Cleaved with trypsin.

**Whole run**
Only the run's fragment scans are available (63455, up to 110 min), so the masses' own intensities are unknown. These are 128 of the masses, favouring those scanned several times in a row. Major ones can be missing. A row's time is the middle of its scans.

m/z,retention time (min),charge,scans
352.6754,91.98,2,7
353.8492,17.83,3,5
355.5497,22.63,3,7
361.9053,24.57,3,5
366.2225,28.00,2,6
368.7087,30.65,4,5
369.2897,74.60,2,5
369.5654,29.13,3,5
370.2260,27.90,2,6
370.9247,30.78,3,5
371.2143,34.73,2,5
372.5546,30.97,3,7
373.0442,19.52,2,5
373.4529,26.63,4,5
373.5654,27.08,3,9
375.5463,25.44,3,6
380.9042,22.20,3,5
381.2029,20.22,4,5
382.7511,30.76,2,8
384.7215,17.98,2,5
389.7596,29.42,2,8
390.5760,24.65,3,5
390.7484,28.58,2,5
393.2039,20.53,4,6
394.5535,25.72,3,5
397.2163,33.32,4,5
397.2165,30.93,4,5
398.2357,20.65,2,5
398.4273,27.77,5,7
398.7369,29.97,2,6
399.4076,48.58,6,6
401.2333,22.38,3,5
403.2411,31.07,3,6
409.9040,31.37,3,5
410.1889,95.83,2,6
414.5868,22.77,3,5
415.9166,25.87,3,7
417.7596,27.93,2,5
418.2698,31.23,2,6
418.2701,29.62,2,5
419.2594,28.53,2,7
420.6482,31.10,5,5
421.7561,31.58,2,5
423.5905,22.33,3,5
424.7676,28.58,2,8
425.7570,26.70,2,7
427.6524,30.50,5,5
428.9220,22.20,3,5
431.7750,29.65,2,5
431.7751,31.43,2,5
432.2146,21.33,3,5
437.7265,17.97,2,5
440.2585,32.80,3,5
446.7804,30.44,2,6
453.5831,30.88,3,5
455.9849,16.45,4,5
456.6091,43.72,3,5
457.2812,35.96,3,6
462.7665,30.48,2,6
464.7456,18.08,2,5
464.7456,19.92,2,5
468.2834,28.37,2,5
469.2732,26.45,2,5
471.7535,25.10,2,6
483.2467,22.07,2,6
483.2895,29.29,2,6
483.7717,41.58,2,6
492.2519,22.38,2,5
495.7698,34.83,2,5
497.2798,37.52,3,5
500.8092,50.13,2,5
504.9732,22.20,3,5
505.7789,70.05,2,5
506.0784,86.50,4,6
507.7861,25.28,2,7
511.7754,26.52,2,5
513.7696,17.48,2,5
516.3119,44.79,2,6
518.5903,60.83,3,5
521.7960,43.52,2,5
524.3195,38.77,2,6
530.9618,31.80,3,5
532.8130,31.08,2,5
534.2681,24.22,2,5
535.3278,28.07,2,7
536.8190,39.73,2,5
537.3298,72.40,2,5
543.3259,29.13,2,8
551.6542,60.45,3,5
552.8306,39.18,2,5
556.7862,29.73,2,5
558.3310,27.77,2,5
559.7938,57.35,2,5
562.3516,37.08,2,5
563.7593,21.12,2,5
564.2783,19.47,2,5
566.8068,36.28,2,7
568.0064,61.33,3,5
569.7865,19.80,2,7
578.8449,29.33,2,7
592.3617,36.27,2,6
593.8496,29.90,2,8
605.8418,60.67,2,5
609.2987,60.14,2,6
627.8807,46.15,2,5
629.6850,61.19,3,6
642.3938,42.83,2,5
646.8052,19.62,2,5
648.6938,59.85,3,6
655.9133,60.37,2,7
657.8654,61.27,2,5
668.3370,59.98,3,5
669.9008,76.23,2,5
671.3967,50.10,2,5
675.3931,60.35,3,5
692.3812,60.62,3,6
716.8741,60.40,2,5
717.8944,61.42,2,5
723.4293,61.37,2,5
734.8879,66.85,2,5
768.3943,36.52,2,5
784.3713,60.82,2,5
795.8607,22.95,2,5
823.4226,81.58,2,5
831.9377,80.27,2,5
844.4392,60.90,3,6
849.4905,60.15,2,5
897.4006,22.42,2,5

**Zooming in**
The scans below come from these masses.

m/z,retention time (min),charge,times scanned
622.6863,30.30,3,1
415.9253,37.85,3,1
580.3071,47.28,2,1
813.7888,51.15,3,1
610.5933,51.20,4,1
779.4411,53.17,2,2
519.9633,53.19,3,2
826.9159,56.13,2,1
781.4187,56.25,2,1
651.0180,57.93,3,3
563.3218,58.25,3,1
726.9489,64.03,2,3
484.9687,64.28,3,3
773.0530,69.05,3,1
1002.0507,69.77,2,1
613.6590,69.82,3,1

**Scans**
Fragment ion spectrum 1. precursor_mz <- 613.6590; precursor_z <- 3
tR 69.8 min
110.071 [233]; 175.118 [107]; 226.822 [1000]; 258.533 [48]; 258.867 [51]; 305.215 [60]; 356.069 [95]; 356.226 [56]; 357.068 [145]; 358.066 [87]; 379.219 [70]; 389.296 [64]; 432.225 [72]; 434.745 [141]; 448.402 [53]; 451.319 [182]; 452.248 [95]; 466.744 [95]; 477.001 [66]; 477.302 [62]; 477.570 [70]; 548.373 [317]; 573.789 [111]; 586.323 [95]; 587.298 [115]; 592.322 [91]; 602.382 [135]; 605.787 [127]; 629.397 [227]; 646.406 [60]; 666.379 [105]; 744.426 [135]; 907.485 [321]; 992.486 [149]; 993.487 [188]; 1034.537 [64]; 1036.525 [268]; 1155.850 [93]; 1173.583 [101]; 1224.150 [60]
Fragment annotation: y(1) +R at 175.118, y(5) at 629.397, y(6) +D at 744.426, y(7) +Y at 907.485, y(8) +E at 1036.525, y(9) +H at 1173.583, y(9) 2+ at 587.298, b(1) +[TMTpro]-M[Oxidation] at 452.248, b(3) +LT at 666.379, b(5) 2+ +HE at 466.744, b(7) 2+ +YD at 605.787, b(3)-CH4SO at 602.382, prec-CH4SO 3+ at 592.322, H immonium at 110.071, intact tag at 305.215
Proposed peptides:
#1 [TMTpro]-M[Oxidation]LTHEYDLLIDR [0.99]

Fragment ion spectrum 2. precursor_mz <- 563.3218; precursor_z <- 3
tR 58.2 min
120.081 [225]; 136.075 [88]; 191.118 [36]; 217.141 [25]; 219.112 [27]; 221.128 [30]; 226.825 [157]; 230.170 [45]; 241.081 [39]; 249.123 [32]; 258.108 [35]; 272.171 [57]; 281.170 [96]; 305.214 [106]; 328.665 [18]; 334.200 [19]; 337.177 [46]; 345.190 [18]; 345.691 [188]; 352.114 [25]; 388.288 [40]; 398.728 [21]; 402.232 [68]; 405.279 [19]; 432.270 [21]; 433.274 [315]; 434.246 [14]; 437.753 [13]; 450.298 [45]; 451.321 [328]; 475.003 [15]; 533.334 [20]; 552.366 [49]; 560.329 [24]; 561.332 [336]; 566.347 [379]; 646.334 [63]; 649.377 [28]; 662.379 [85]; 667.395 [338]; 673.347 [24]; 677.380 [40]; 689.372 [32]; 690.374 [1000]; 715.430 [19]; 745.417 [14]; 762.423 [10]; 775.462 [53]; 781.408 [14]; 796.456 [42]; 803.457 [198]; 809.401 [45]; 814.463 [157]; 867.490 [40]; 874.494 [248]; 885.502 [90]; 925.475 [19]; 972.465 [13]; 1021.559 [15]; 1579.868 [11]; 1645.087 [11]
Fragment annotation: y(1) +K[TMTpro] at 451.321, y(2) +D at 566.347, y(3) +T at 667.395, y(3) 2+ at 334.200, y(4) +F at 814.463, y(5) +A at 885.502, b(1) +[TMTpro]-Q at 433.274, b(2) +Q at 561.332, b(3) +E at 690.374, b(4) +I at 803.457, b(5) +A at 874.494, b(6) +F at 1021.559, y(3)-H2O at 649.377, y(4)-H2O at 796.456, y(4)-H2O 2+ at 398.728, y(5)-H2O at 867.490, y(5)-H2O 2+ at 434.246, b(3)-NH3 at 673.347, a(1) at 405.279, a(2) at 533.334, a(3) at 662.379, a(4) at 775.462, internal-AF-CO at 191.118, internal-AF at 219.112, internal-FT-CO at 221.128, internal-FT at 249.123, internal-QE at 258.108, F immonium at 120.081, intact tag at 305.214
Proposed peptides:
#1 [TMTpro]-QQEIAFTDK[TMTpro] [0.99]

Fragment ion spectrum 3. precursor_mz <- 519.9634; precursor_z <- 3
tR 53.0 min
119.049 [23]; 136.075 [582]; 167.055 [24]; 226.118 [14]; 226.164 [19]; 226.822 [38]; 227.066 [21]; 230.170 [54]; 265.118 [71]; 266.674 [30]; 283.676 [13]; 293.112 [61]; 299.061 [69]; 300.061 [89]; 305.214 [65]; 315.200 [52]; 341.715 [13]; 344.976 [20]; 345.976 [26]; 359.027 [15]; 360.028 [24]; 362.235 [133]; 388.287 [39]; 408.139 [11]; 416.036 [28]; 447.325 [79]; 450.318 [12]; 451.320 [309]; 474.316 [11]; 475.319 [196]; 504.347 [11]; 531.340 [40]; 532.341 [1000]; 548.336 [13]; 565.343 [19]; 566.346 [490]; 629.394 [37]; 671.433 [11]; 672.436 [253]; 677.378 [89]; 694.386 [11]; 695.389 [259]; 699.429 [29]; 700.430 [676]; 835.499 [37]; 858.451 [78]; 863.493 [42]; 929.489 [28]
Fragment annotation: y(1) +K[TMTpro] at 451.320, y(1) 2+ at 226.164, y(2) +D at 566.346, y(2) 2+ at 283.676, y(3) +E at 695.389, y(4) +Y at 858.451, y(5) +A at 929.489, b(1) +[TMTpro]-G at 362.235, b(2) +I at 475.319, b(3) +G at 532.341, b(4) +P at 629.394, b(5) +A at 700.430, b(6) +Y at 863.493, y(2)-H2O at 548.336, y(3)-H2O at 677.378, a(2) at 447.325, a(3) at 504.347, a(5) at 672.436, a(6) at 835.499, internal-GPA at 226.118, internal-YE-CO at 265.118, internal-YE at 293.112, internal-YED at 408.139, Y immonium at 136.075, intact tag at 305.214
Proposed peptides:
#1 [TMTpro]-GIGPAYEDK[TMTpro] [0.99]

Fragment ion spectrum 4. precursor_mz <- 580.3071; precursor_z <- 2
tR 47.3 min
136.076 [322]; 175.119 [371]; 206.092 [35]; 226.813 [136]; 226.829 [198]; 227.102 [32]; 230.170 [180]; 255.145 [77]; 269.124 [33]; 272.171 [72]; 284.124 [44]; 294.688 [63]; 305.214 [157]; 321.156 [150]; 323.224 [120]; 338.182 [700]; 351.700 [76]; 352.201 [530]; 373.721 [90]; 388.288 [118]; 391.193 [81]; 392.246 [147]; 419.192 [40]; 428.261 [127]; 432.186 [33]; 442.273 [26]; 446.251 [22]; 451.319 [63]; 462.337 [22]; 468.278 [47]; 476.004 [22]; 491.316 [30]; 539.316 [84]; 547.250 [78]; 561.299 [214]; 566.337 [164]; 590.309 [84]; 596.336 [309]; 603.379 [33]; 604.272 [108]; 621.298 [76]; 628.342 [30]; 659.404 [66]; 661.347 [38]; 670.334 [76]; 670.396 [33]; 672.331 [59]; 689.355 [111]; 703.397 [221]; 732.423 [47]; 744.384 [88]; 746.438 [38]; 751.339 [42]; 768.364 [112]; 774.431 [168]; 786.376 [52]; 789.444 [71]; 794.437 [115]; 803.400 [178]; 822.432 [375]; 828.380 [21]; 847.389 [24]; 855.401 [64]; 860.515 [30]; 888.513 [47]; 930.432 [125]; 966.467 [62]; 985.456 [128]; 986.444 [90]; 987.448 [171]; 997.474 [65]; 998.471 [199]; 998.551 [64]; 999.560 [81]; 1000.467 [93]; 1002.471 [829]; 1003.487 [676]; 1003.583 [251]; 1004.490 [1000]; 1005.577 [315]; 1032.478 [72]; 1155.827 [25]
Fragment annotation: y(1) +R at 175.119, y(2) +Y at 338.182, y(5) +GPE at 621.298, y(6) +F at 768.364, b(1) +[TMTpro]-S at 392.246, b(2) +F at 539.316, b(3) +G at 596.336, b(5) +PE at 822.432, y(2)-NH3 at 321.156, y(4)-NH3 at 547.250, y(5)-NH3 at 604.272, y(6)-NH3 at 751.339, a(5) at 794.437, internal-GPE at 284.124, Y immonium at 136.076, intact tag at 305.214
Proposed peptides:
#1 [TMTpro]-SFGPEYR [0.55]
#2 none of these [0.45]
Another precursor seems to contribute: [TMTpro]-NLAEGVPR/2 at m/z 580.34, with y(2) at 272.171, y(4) at 428.261, b(3) at 603.379, y(6) at 628.342, b(4) at 732.423, b(5) at 789.444, b(6) at 888.513

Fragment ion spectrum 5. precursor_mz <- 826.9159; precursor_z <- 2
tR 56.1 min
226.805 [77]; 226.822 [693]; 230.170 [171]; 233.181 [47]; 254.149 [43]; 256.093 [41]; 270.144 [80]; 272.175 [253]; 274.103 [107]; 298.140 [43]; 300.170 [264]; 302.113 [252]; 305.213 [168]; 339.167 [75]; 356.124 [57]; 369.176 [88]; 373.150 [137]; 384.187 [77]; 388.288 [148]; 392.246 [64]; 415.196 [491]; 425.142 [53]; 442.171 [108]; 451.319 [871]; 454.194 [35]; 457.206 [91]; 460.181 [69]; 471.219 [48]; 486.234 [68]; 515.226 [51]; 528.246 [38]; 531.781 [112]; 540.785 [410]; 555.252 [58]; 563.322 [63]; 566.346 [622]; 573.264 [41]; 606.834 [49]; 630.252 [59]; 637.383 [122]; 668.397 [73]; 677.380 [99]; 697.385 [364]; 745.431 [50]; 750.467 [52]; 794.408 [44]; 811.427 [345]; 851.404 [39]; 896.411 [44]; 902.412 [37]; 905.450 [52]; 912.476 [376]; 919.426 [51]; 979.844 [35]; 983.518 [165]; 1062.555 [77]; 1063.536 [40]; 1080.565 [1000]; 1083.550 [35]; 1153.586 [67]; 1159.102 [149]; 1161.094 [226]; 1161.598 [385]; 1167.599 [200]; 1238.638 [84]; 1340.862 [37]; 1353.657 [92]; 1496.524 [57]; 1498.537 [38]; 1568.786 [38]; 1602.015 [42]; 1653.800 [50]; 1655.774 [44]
Fragment annotation: y(1) +K[TMTpro] at 451.319, y(2) +D at 566.346, y(3) +M at 697.385, y(4) +N at 811.427, y(5) +T at 912.476, y(6) +A at 983.518, y(7) +P at 1080.565, y(7) 2+ at 540.785, y(8) +S at 1167.599, y(9) +A at 1238.638, y(10) +D at 1353.657, b(2) +IW at 300.170, b(3) +D at 415.196, b(4) +A at 486.234, b(5) +S at 573.264, y(4)-NH3 at 794.408, y(7)-H2O at 1062.555, y(7)-NH3 at 1063.536, y(7)-H2O 2+ at 531.781, b(5)-H2O at 555.252, a(2) at 272.175, internal-DAS-H2O at 256.093, internal-PAT at 270.144, internal-DAS at 274.103, internal-WD at 302.113, internal-WDA at 373.150, internal-PATN at 384.187, internal-WDAS at 460.181, internal-PATNM at 515.226, internal-PATNMD at 630.252, intact tag at 305.213
Proposed peptides:
#1 IWDASPATNMDK[TMTpro] [0.99]

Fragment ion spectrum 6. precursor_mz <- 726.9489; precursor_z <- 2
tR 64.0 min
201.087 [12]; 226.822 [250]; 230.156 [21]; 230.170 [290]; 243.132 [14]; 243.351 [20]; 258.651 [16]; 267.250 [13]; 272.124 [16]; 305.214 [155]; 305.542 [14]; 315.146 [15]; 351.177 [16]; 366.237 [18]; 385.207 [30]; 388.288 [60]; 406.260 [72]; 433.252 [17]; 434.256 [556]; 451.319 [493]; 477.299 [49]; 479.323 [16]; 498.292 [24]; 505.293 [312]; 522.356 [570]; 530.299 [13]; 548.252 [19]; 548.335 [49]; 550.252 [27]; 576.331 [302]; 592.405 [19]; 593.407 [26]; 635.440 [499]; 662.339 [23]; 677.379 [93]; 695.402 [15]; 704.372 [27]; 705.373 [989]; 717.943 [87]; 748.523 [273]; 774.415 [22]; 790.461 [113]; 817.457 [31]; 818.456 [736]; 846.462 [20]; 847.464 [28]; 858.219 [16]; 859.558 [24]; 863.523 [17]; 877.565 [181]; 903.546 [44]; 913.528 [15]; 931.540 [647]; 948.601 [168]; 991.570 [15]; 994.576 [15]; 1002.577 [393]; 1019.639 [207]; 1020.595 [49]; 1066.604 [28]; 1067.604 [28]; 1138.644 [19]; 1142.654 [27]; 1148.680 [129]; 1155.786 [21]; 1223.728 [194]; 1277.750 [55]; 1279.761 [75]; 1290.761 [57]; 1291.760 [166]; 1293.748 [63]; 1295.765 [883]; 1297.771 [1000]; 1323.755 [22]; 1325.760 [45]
Fragment annotation: y(1) +K[TMTpro] at 451.319, y(2) +A at 522.356, y(3) +L at 635.440, y(4) +I at 748.523, y(5) +E at 877.565, y(6) +A at 948.601, y(7) +A at 1019.639, b(1) +[TMTpro]-E at 434.256, b(2) +A at 505.293, b(3) +A at 576.331, b(4) +E at 705.373, b(5) +I at 818.456, b(6) +L at 931.540, b(7) +A at 1002.577, y(5)-H2O at 859.558, b(6)-H2O at 913.528, a(1) at 406.260, a(2) at 477.299, a(3) at 548.335, a(4) at 677.379, a(5) at 790.461, a(6) at 903.546, prec-H2O 2+ at 717.943, internal-AE at 201.087, internal-EI at 243.132, internal-AAE at 272.124, internal-AAEI at 385.207, intact tag at 305.214
Proposed peptides:
#1 [TMTpro]-EAAEILAK[TMTpro] [0.99]

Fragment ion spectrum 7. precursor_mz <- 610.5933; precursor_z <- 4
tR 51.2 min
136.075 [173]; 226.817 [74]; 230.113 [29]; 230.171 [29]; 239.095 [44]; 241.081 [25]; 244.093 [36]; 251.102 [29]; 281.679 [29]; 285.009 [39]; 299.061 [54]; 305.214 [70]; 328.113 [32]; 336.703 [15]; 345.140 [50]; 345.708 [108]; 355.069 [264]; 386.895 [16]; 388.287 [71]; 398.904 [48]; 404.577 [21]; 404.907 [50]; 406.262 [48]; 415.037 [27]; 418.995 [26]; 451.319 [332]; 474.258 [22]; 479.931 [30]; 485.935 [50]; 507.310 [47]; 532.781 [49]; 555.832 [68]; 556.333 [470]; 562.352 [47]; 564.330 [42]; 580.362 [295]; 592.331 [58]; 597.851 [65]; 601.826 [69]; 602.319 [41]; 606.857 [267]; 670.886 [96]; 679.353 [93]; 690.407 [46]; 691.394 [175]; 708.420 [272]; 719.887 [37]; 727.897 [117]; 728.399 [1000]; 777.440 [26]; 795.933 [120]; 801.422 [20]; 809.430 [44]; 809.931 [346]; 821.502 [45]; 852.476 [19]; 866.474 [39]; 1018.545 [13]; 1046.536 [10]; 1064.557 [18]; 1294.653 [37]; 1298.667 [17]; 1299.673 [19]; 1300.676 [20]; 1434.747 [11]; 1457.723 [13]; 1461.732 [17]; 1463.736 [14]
Fragment annotation: y(1) +K[TMTpro] at 451.319, y(2) +E at 580.362, y(3) +Q at 708.420, y(4) +I at 821.502, b(1) +[TMTpro]-T at 406.262, b(2) +T at 507.310, b(3) +G at 564.330, b(4) +D at 679.353, b(5) 2+ +K[TMTpro] at 556.333, b(6) 2+ +T at 606.857, b(7) 2+ +Q at 670.886, b(8) 2+ +D at 728.399, b(9) 2+ +Y at 809.931, b(10) 2+ +I at 866.474, y(2)-H2O at 562.352, y(2)-H2O 2+ at 281.679, y(3)-H2O at 690.407, y(3)-NH3 at 691.394, y(3)-H2O 2+ at 345.708, b(6)-H2O 2+ at 597.851, b(8)-NH3 2+ at 719.887, b(9)-NH3 2+ at 801.422, internal-TQ at 230.113, internal-QD at 244.093, internal-TQD at 345.140, internal-DK[TMTpro]TQ at 777.440, Y immonium at 136.075, intact tag at 305.214
Proposed peptides:
#1 [TMTpro]-TTGDK[TMTpro]TQDYIQEK[TMTpro] [0.99]

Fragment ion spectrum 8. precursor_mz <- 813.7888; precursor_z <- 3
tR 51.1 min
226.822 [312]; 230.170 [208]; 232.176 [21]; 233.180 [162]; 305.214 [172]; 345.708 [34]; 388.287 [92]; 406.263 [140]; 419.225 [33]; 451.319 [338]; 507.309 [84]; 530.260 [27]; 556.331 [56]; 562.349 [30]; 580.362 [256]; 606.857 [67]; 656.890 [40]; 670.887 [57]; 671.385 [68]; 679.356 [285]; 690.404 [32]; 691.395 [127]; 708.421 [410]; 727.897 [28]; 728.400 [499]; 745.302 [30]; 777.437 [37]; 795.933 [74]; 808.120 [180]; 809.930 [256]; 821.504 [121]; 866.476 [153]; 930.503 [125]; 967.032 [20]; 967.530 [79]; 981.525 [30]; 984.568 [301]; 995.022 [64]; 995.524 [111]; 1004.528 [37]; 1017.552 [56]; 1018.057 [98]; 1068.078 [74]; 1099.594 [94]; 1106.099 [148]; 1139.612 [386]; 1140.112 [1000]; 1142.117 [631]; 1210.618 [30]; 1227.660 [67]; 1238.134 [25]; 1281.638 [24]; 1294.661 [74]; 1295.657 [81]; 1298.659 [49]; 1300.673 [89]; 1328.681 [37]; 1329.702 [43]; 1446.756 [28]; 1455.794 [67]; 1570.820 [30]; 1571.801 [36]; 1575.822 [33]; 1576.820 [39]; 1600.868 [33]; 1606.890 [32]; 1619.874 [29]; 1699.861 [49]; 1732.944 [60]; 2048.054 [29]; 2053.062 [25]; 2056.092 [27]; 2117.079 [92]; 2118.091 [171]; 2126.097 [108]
Same neutral mass as scan 7, in a different charge state and at about the same time. The peaks in common include scan 7's b(7) 2+, b(8) 2+, b(9) 2+, b(10) 2+, y(1), y(2), y(3) and y(4).
Fragment annotation: y(1) +K[TMTpro] at 451.319, y(2) +E at 580.362, y(3) +Q at 708.421, y(4) +I at 821.504, y(5) +Y at 984.568, y(6) +D at 1099.594, y(7) +Q at 1227.660, y(11) 2+ at 967.032, y(12) 2+ +T at 1017.552, b(1) +[TMTpro]-T at 406.263, b(2) +T at 507.309, b(4) +GD at 679.356, b(5) 2+ +K[TMTpro] at 556.331, b(6) 2+ +T at 606.857, b(7) 2+ +Q at 670.887, b(8) +D at 1455.794, b(8) 2+ at 728.400, b(9) 2+ +Y at 809.930, b(10) 2+ +I at 866.476, b(11) 2+ +Q at 930.503, b(12) 2+ +E at 995.022, y(2)-H2O at 562.349, y(3)-H2O at 690.404, y(3)-NH3 at 691.395, y(3)-H2O 2+ at 345.708, y(7)-NH3 at 1210.618, prec-NH3 3+ at 808.120, internal-DK[TMTpro]TQ at 777.437, intact tag at 305.214, b(7) 2+ 13C at 671.385, b(12) 2+ 13C at 995.524, y(12) 2+ 13C at 1018.057
Proposed peptides:
#1 [TMTpro]-TTGDK[TMTpro]TQDYIQEK[TMTpro] [0.99]

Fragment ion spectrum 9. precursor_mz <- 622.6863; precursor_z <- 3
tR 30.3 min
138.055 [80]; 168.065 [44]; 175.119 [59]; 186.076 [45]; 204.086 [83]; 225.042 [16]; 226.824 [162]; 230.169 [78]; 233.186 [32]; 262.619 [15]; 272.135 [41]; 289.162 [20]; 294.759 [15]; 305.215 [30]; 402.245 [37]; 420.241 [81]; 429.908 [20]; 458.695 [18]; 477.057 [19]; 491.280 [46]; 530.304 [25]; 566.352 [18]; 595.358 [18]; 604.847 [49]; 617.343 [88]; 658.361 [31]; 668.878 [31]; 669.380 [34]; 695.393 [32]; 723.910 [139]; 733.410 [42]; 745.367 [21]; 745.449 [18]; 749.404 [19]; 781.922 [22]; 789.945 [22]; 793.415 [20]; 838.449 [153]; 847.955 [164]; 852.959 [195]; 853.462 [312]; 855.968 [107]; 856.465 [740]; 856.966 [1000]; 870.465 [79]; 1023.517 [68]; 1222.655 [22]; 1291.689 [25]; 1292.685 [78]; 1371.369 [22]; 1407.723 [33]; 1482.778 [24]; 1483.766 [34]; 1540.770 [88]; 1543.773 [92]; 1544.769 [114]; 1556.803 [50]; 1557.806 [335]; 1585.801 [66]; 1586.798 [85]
Fragment annotation: y(1) +R at 175.119, y(2) +N at 289.162, y(3) +I at 402.245, y(4) +Q at 530.304, y(5) +Q at 658.361, y(10) 2+ at 723.910, b(1) +[TMTpro]-D at 420.241, b(2) +A at 491.280, b(6) 2+ at 604.847, b(7) 2+ +Q at 668.878, y(2)-NH3 at 272.135, intact tag at 305.215, b(7) 2+ 13C at 669.380
Proposed peptides:
#1 [TMTpro]-DANGNK[TMTpro]QQINR [0.90]

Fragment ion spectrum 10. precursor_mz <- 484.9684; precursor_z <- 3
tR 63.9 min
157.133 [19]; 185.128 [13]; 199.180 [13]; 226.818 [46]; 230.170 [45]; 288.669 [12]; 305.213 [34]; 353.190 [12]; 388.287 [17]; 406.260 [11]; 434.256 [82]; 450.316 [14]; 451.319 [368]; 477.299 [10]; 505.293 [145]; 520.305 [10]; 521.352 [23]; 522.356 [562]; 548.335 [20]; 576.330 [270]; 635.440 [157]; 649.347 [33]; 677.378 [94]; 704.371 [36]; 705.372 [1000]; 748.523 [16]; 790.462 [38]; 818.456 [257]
Same neutral mass as scan 6, at another charge and at about the same time. The peaks in common include scan 6's b(2), b(3), b(4), b(5), y(1), y(2), y(3) and y(4).
Fragment annotation: y(1) +K[TMTpro] at 451.319, y(2) +A at 522.356, y(3) +L at 635.440, y(4) +I at 748.523, b(1) +[TMTpro]-E at 434.256, b(2) +A at 505.293, b(3) +A at 576.330, b(4) +E at 705.372, b(5) +I at 818.456, a(1) at 406.260, a(2) at 477.299, a(3) at 548.335, a(4) at 677.378, a(5) at 790.462, internal-LA-CO at 157.133, internal-LA at 185.128, intact tag at 305.213
Proposed peptides:
#1 [TMTpro]-EAAEILAK[TMTpro] [0.99]

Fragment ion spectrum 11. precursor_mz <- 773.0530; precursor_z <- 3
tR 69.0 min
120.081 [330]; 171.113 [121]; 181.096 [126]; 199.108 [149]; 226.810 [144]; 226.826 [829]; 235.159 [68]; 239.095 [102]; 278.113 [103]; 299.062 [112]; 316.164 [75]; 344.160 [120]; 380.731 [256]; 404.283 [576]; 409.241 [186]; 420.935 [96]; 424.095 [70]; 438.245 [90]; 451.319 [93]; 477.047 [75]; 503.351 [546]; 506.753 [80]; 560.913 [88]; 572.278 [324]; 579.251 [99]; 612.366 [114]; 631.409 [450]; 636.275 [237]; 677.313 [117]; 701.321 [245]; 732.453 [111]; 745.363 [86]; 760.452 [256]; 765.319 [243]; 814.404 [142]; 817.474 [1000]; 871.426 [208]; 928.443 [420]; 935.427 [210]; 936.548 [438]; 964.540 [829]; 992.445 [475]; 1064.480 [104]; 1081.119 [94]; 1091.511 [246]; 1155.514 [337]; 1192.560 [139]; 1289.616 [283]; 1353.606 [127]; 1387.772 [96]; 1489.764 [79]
Fragment annotation: y(5) at 579.251, y(6) +G at 636.275, y(7) +E at 765.319, y(9) +GL at 935.427, y(10) +G at 992.445, y(11) +Y at 1155.514, y(13) +PT at 1353.606, y(13) 2+ at 677.313, b(1) +[TMTpro]-V at 404.283, b(2) +V at 503.351, b(3) +Q at 631.409, b(4) +E at 760.452, b(5) +G at 817.474, b(6) +F at 964.540, y(6)-CH4SO at 572.278, y(7)-CH4SO at 701.321, y(8)-CH4SO at 814.404, y(9)-CH4SO at 871.426, y(10)-CH4SO at 928.443, y(11)-CH4SO at 1091.511, y(12)-CH4SO at 1192.560, y(13)-CH4SO at 1289.616, a(4) at 732.453, a(6) at 936.548, internal-GL at 171.113, internal-PT-H2O at 181.096, internal-PT at 199.108, internal-YGG at 278.113, F immonium at 120.081
Proposed peptides:
#1 [TMTpro]-VVQEGFPTYGGLEGGAM[Oxidation]ER [0.99]

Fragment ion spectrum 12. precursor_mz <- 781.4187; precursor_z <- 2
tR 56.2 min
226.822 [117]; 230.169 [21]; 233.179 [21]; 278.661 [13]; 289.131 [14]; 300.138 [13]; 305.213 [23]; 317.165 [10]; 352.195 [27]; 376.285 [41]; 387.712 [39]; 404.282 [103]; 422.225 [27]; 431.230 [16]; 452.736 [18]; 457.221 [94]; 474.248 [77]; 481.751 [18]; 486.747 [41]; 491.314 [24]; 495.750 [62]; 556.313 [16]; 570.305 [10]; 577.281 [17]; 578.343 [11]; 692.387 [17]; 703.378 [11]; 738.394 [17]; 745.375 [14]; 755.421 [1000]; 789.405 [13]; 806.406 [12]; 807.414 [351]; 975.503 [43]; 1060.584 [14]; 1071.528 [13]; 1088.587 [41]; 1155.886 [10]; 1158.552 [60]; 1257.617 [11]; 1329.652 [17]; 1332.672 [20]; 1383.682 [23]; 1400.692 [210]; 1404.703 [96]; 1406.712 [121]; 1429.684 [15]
Fragment annotation: y(4) at 474.248, y(7) +PAL at 755.421, y(10) +SND at 1071.528, y(11) +S at 1158.552, b(1) +[TMTpro]-V at 404.282, b(2) +S at 491.314, b(3) +S at 578.343, b(4) +N at 692.387, b(5) +D at 807.414, b(7) +PA at 975.503, b(8) +L at 1088.587, y(2)-NH3 at 289.131, y(4)-NH3 at 457.221, y(5)-NH3 at 570.305, y(7)-NH3 at 738.394, b(5)-H2O at 789.405, a(1) at 376.285, internal-PAM at 300.138, intact tag at 305.213
Proposed peptides:
#1 [TMTpro]-VSSNDPALPAMR [0.99]

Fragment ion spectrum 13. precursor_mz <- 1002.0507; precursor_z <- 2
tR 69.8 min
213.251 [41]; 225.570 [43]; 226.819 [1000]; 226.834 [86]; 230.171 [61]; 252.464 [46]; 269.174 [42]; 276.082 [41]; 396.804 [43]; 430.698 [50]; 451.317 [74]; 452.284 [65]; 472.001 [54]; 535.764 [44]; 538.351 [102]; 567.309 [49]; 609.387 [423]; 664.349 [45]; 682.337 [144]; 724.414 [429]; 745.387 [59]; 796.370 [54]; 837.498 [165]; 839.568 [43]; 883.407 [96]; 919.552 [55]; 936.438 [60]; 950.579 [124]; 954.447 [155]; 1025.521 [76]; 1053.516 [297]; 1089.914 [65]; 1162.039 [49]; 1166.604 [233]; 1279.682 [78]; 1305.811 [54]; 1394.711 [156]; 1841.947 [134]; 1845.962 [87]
Fragment annotation: y(1) +K[TMTpro] at 451.317, y(2) +S at 538.351, y(3) +A at 609.387, y(4) +N[Deamidated] at 724.414, y(5) +I at 837.498, y(6) +L at 950.579, b(1) +[TMTpro]-F at 452.284, b(2) +D at 567.309, b(3) +D at 682.337, b(4) +N at 796.370, b(5) +S at 883.407, b(6) +A at 954.447, b(7) +V at 1053.516, b(8) +L at 1166.604, b(9) +I at 1279.682, b(10) +N[Deamidated] at 1394.711, b(6)-H2O at 936.438, a(7) at 1025.521
Proposed peptides:
#1 [TMTpro]-FDDNSAVLIN[Deamidated]ASK[TMTpro] [0.99]

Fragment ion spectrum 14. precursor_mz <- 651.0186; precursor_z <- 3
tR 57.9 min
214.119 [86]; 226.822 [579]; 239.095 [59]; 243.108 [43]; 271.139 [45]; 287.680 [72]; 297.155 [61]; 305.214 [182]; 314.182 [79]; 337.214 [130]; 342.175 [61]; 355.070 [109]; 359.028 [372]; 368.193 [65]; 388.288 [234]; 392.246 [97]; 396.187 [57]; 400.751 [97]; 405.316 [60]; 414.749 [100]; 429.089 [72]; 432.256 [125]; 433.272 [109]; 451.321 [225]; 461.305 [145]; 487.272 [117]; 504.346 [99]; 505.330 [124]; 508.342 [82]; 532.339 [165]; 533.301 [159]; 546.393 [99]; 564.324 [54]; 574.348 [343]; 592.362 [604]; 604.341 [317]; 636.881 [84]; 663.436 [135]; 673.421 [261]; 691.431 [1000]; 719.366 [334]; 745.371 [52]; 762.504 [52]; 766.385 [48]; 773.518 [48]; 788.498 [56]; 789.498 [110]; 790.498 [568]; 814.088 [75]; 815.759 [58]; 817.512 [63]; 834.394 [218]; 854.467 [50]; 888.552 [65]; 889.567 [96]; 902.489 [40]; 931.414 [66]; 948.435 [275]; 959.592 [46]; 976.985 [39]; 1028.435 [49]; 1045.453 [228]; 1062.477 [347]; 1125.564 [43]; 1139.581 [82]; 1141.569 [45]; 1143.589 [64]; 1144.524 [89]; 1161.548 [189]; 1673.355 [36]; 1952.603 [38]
Fragment annotation: y(4) at 432.256, y(5) +T at 533.301, y(6) +A at 604.341, y(7) +D at 719.366, y(8) +D at 834.394, y(9) +N at 948.435, y(10) +N at 1062.477, y(11) +V at 1161.548, b(1) +[TMTpro]-S at 392.246, b(2) +I at 505.330, b(3) +S at 592.362, b(4) +V at 691.431, b(5) +V at 790.498, b(6) +V at 889.567, y(3)-NH3 at 314.182, y(9)-NH3 at 931.414, y(10)-NH3 at 1045.453, y(11)-NH3 at 1144.524, b(3)-H2O at 574.348, b(4)-H2O at 673.421, a(4) at 663.436, a(5) at 762.504, internal-VN at 214.119, intact tag at 305.214
Proposed peptides:
#1 [TMTpro]-SISVVVNNDDATTGVR [0.99]

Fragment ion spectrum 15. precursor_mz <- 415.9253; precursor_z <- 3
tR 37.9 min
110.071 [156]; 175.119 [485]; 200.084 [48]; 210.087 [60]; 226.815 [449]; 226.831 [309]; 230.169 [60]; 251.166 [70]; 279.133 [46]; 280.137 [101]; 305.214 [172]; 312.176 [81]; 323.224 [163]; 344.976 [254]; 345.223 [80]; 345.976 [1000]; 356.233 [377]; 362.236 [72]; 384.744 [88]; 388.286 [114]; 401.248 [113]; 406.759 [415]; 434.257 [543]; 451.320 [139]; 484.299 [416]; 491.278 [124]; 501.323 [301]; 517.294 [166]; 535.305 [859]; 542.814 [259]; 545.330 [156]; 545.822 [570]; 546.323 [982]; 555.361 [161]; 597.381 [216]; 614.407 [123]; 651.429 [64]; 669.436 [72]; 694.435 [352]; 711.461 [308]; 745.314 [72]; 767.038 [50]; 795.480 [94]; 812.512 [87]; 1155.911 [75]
Fragment annotation: y(1) +R at 175.119, y(4) +AVR at 501.323, y(4) 2+ at 251.166, y(5) +I at 614.407, y(6) +P at 711.461, y(6) 2+ at 356.233, y(7) +T at 812.512, y(7) 2+ at 406.759, b(1) +[TMTpro]-E at 434.257, b(2) +T at 535.305, y(4)-NH3 at 484.299, y(5)-NH3 at 597.381, y(6)-NH3 at 694.435, y(7)-NH3 at 795.480, b(2)-H2O at 517.294, intact tag at 305.214
Proposed peptides:
#1 [TMTpro]-ETPIAVRR [0.99]

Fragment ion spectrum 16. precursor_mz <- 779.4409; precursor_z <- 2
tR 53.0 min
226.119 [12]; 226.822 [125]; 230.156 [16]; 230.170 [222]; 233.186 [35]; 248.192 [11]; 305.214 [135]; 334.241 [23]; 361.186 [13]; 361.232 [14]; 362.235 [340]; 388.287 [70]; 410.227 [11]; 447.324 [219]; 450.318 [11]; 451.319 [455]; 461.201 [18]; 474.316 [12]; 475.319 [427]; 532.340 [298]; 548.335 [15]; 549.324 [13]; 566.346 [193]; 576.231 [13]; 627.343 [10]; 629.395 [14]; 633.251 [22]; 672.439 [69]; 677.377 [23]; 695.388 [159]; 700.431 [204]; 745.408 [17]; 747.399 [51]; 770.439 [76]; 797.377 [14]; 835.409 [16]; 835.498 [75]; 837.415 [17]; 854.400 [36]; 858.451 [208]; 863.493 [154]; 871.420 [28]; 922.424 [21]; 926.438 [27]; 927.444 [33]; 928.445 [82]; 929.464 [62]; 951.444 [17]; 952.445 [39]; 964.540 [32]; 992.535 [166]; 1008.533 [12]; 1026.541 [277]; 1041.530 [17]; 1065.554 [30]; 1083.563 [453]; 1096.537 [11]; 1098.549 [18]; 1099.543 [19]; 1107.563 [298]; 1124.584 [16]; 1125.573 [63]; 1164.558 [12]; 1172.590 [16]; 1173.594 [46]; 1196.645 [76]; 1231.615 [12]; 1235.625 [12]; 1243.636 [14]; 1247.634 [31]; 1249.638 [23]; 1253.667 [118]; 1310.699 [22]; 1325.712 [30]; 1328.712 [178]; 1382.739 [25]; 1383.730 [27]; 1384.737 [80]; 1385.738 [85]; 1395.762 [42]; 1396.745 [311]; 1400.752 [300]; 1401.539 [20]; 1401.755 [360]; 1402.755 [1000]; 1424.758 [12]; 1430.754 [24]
Same neutral mass as scan 3, in a different charge state and at about the same time. The peaks in common include that scan's b(3), b(4), b(5), b(6), y(1), y(2), y(3) and y(4).
Fragment annotation: y(1) +K[TMTpro] at 451.319, y(2) +D at 566.346, y(3) +E at 695.388, y(4) +Y at 858.451, y(6) +PA at 1026.541, y(7) +G at 1083.563, y(8) +I at 1196.645, b(1) +[TMTpro]-G at 362.235, b(2) +I at 475.319, b(3) +G at 532.340, b(4) +P at 629.395, b(5) +A at 700.431, b(6) +Y at 863.493, b(7) +E at 992.535, b(8) +D at 1107.563, y(2)-H2O at 548.335, y(2)-NH3 at 549.324, y(3)-H2O at 677.377, y(6)-H2O at 1008.533, y(7)-H2O at 1065.554, a(1) at 334.241, a(2) at 447.324, a(5) at 672.439, a(6) at 835.498, a(7) at 964.540, prec-H2O 2+ at 770.439, internal-GPA at 226.119, internal-PAYE at 461.201, internal-PAYED at 576.231, intact tag at 305.214
Proposed peptides:
#1 [TMTpro]-GIGPAYEDK[TMTpro] [0.99]

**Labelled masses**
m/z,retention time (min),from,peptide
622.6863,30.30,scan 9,[TMTpro]-DANGNK[TMTpro]QQINR
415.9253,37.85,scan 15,[TMTpro]-ETPIAVRR
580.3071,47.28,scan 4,[TMTpro]-SFGPEYR (uncertain)
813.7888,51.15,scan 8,[TMTpro]-TTGDK[TMTpro]TQDYIQEK[TMTpro]
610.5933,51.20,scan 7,[TMTpro]-TTGDK[TMTpro]TQDYIQEK[TMTpro]
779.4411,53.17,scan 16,[TMTpro]-GIGPAYEDK[TMTpro]
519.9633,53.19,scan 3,[TMTpro]-GIGPAYEDK[TMTpro]
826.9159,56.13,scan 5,IWDASPATNMDK[TMTpro]
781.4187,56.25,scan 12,[TMTpro]-VSSNDPALPAMR
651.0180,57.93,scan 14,[TMTpro]-SISVVVNNDDATTGVR
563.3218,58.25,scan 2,[TMTpro]-QQEIAFTDK[TMTpro]
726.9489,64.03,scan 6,[TMTpro]-EAAEILAK[TMTpro]
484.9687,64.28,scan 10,[TMTpro]-EAAEILAK[TMTpro]
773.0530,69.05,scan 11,[TMTpro]-VVQEGFPTYGGLEGGAM[Oxidation]ER
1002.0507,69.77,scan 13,[TMTpro]-FDDNSAVLIN[Deamidated]ASK[TMTpro]
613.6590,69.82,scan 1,[TMTpro]-M[Oxidation]LTHEYDLLIDR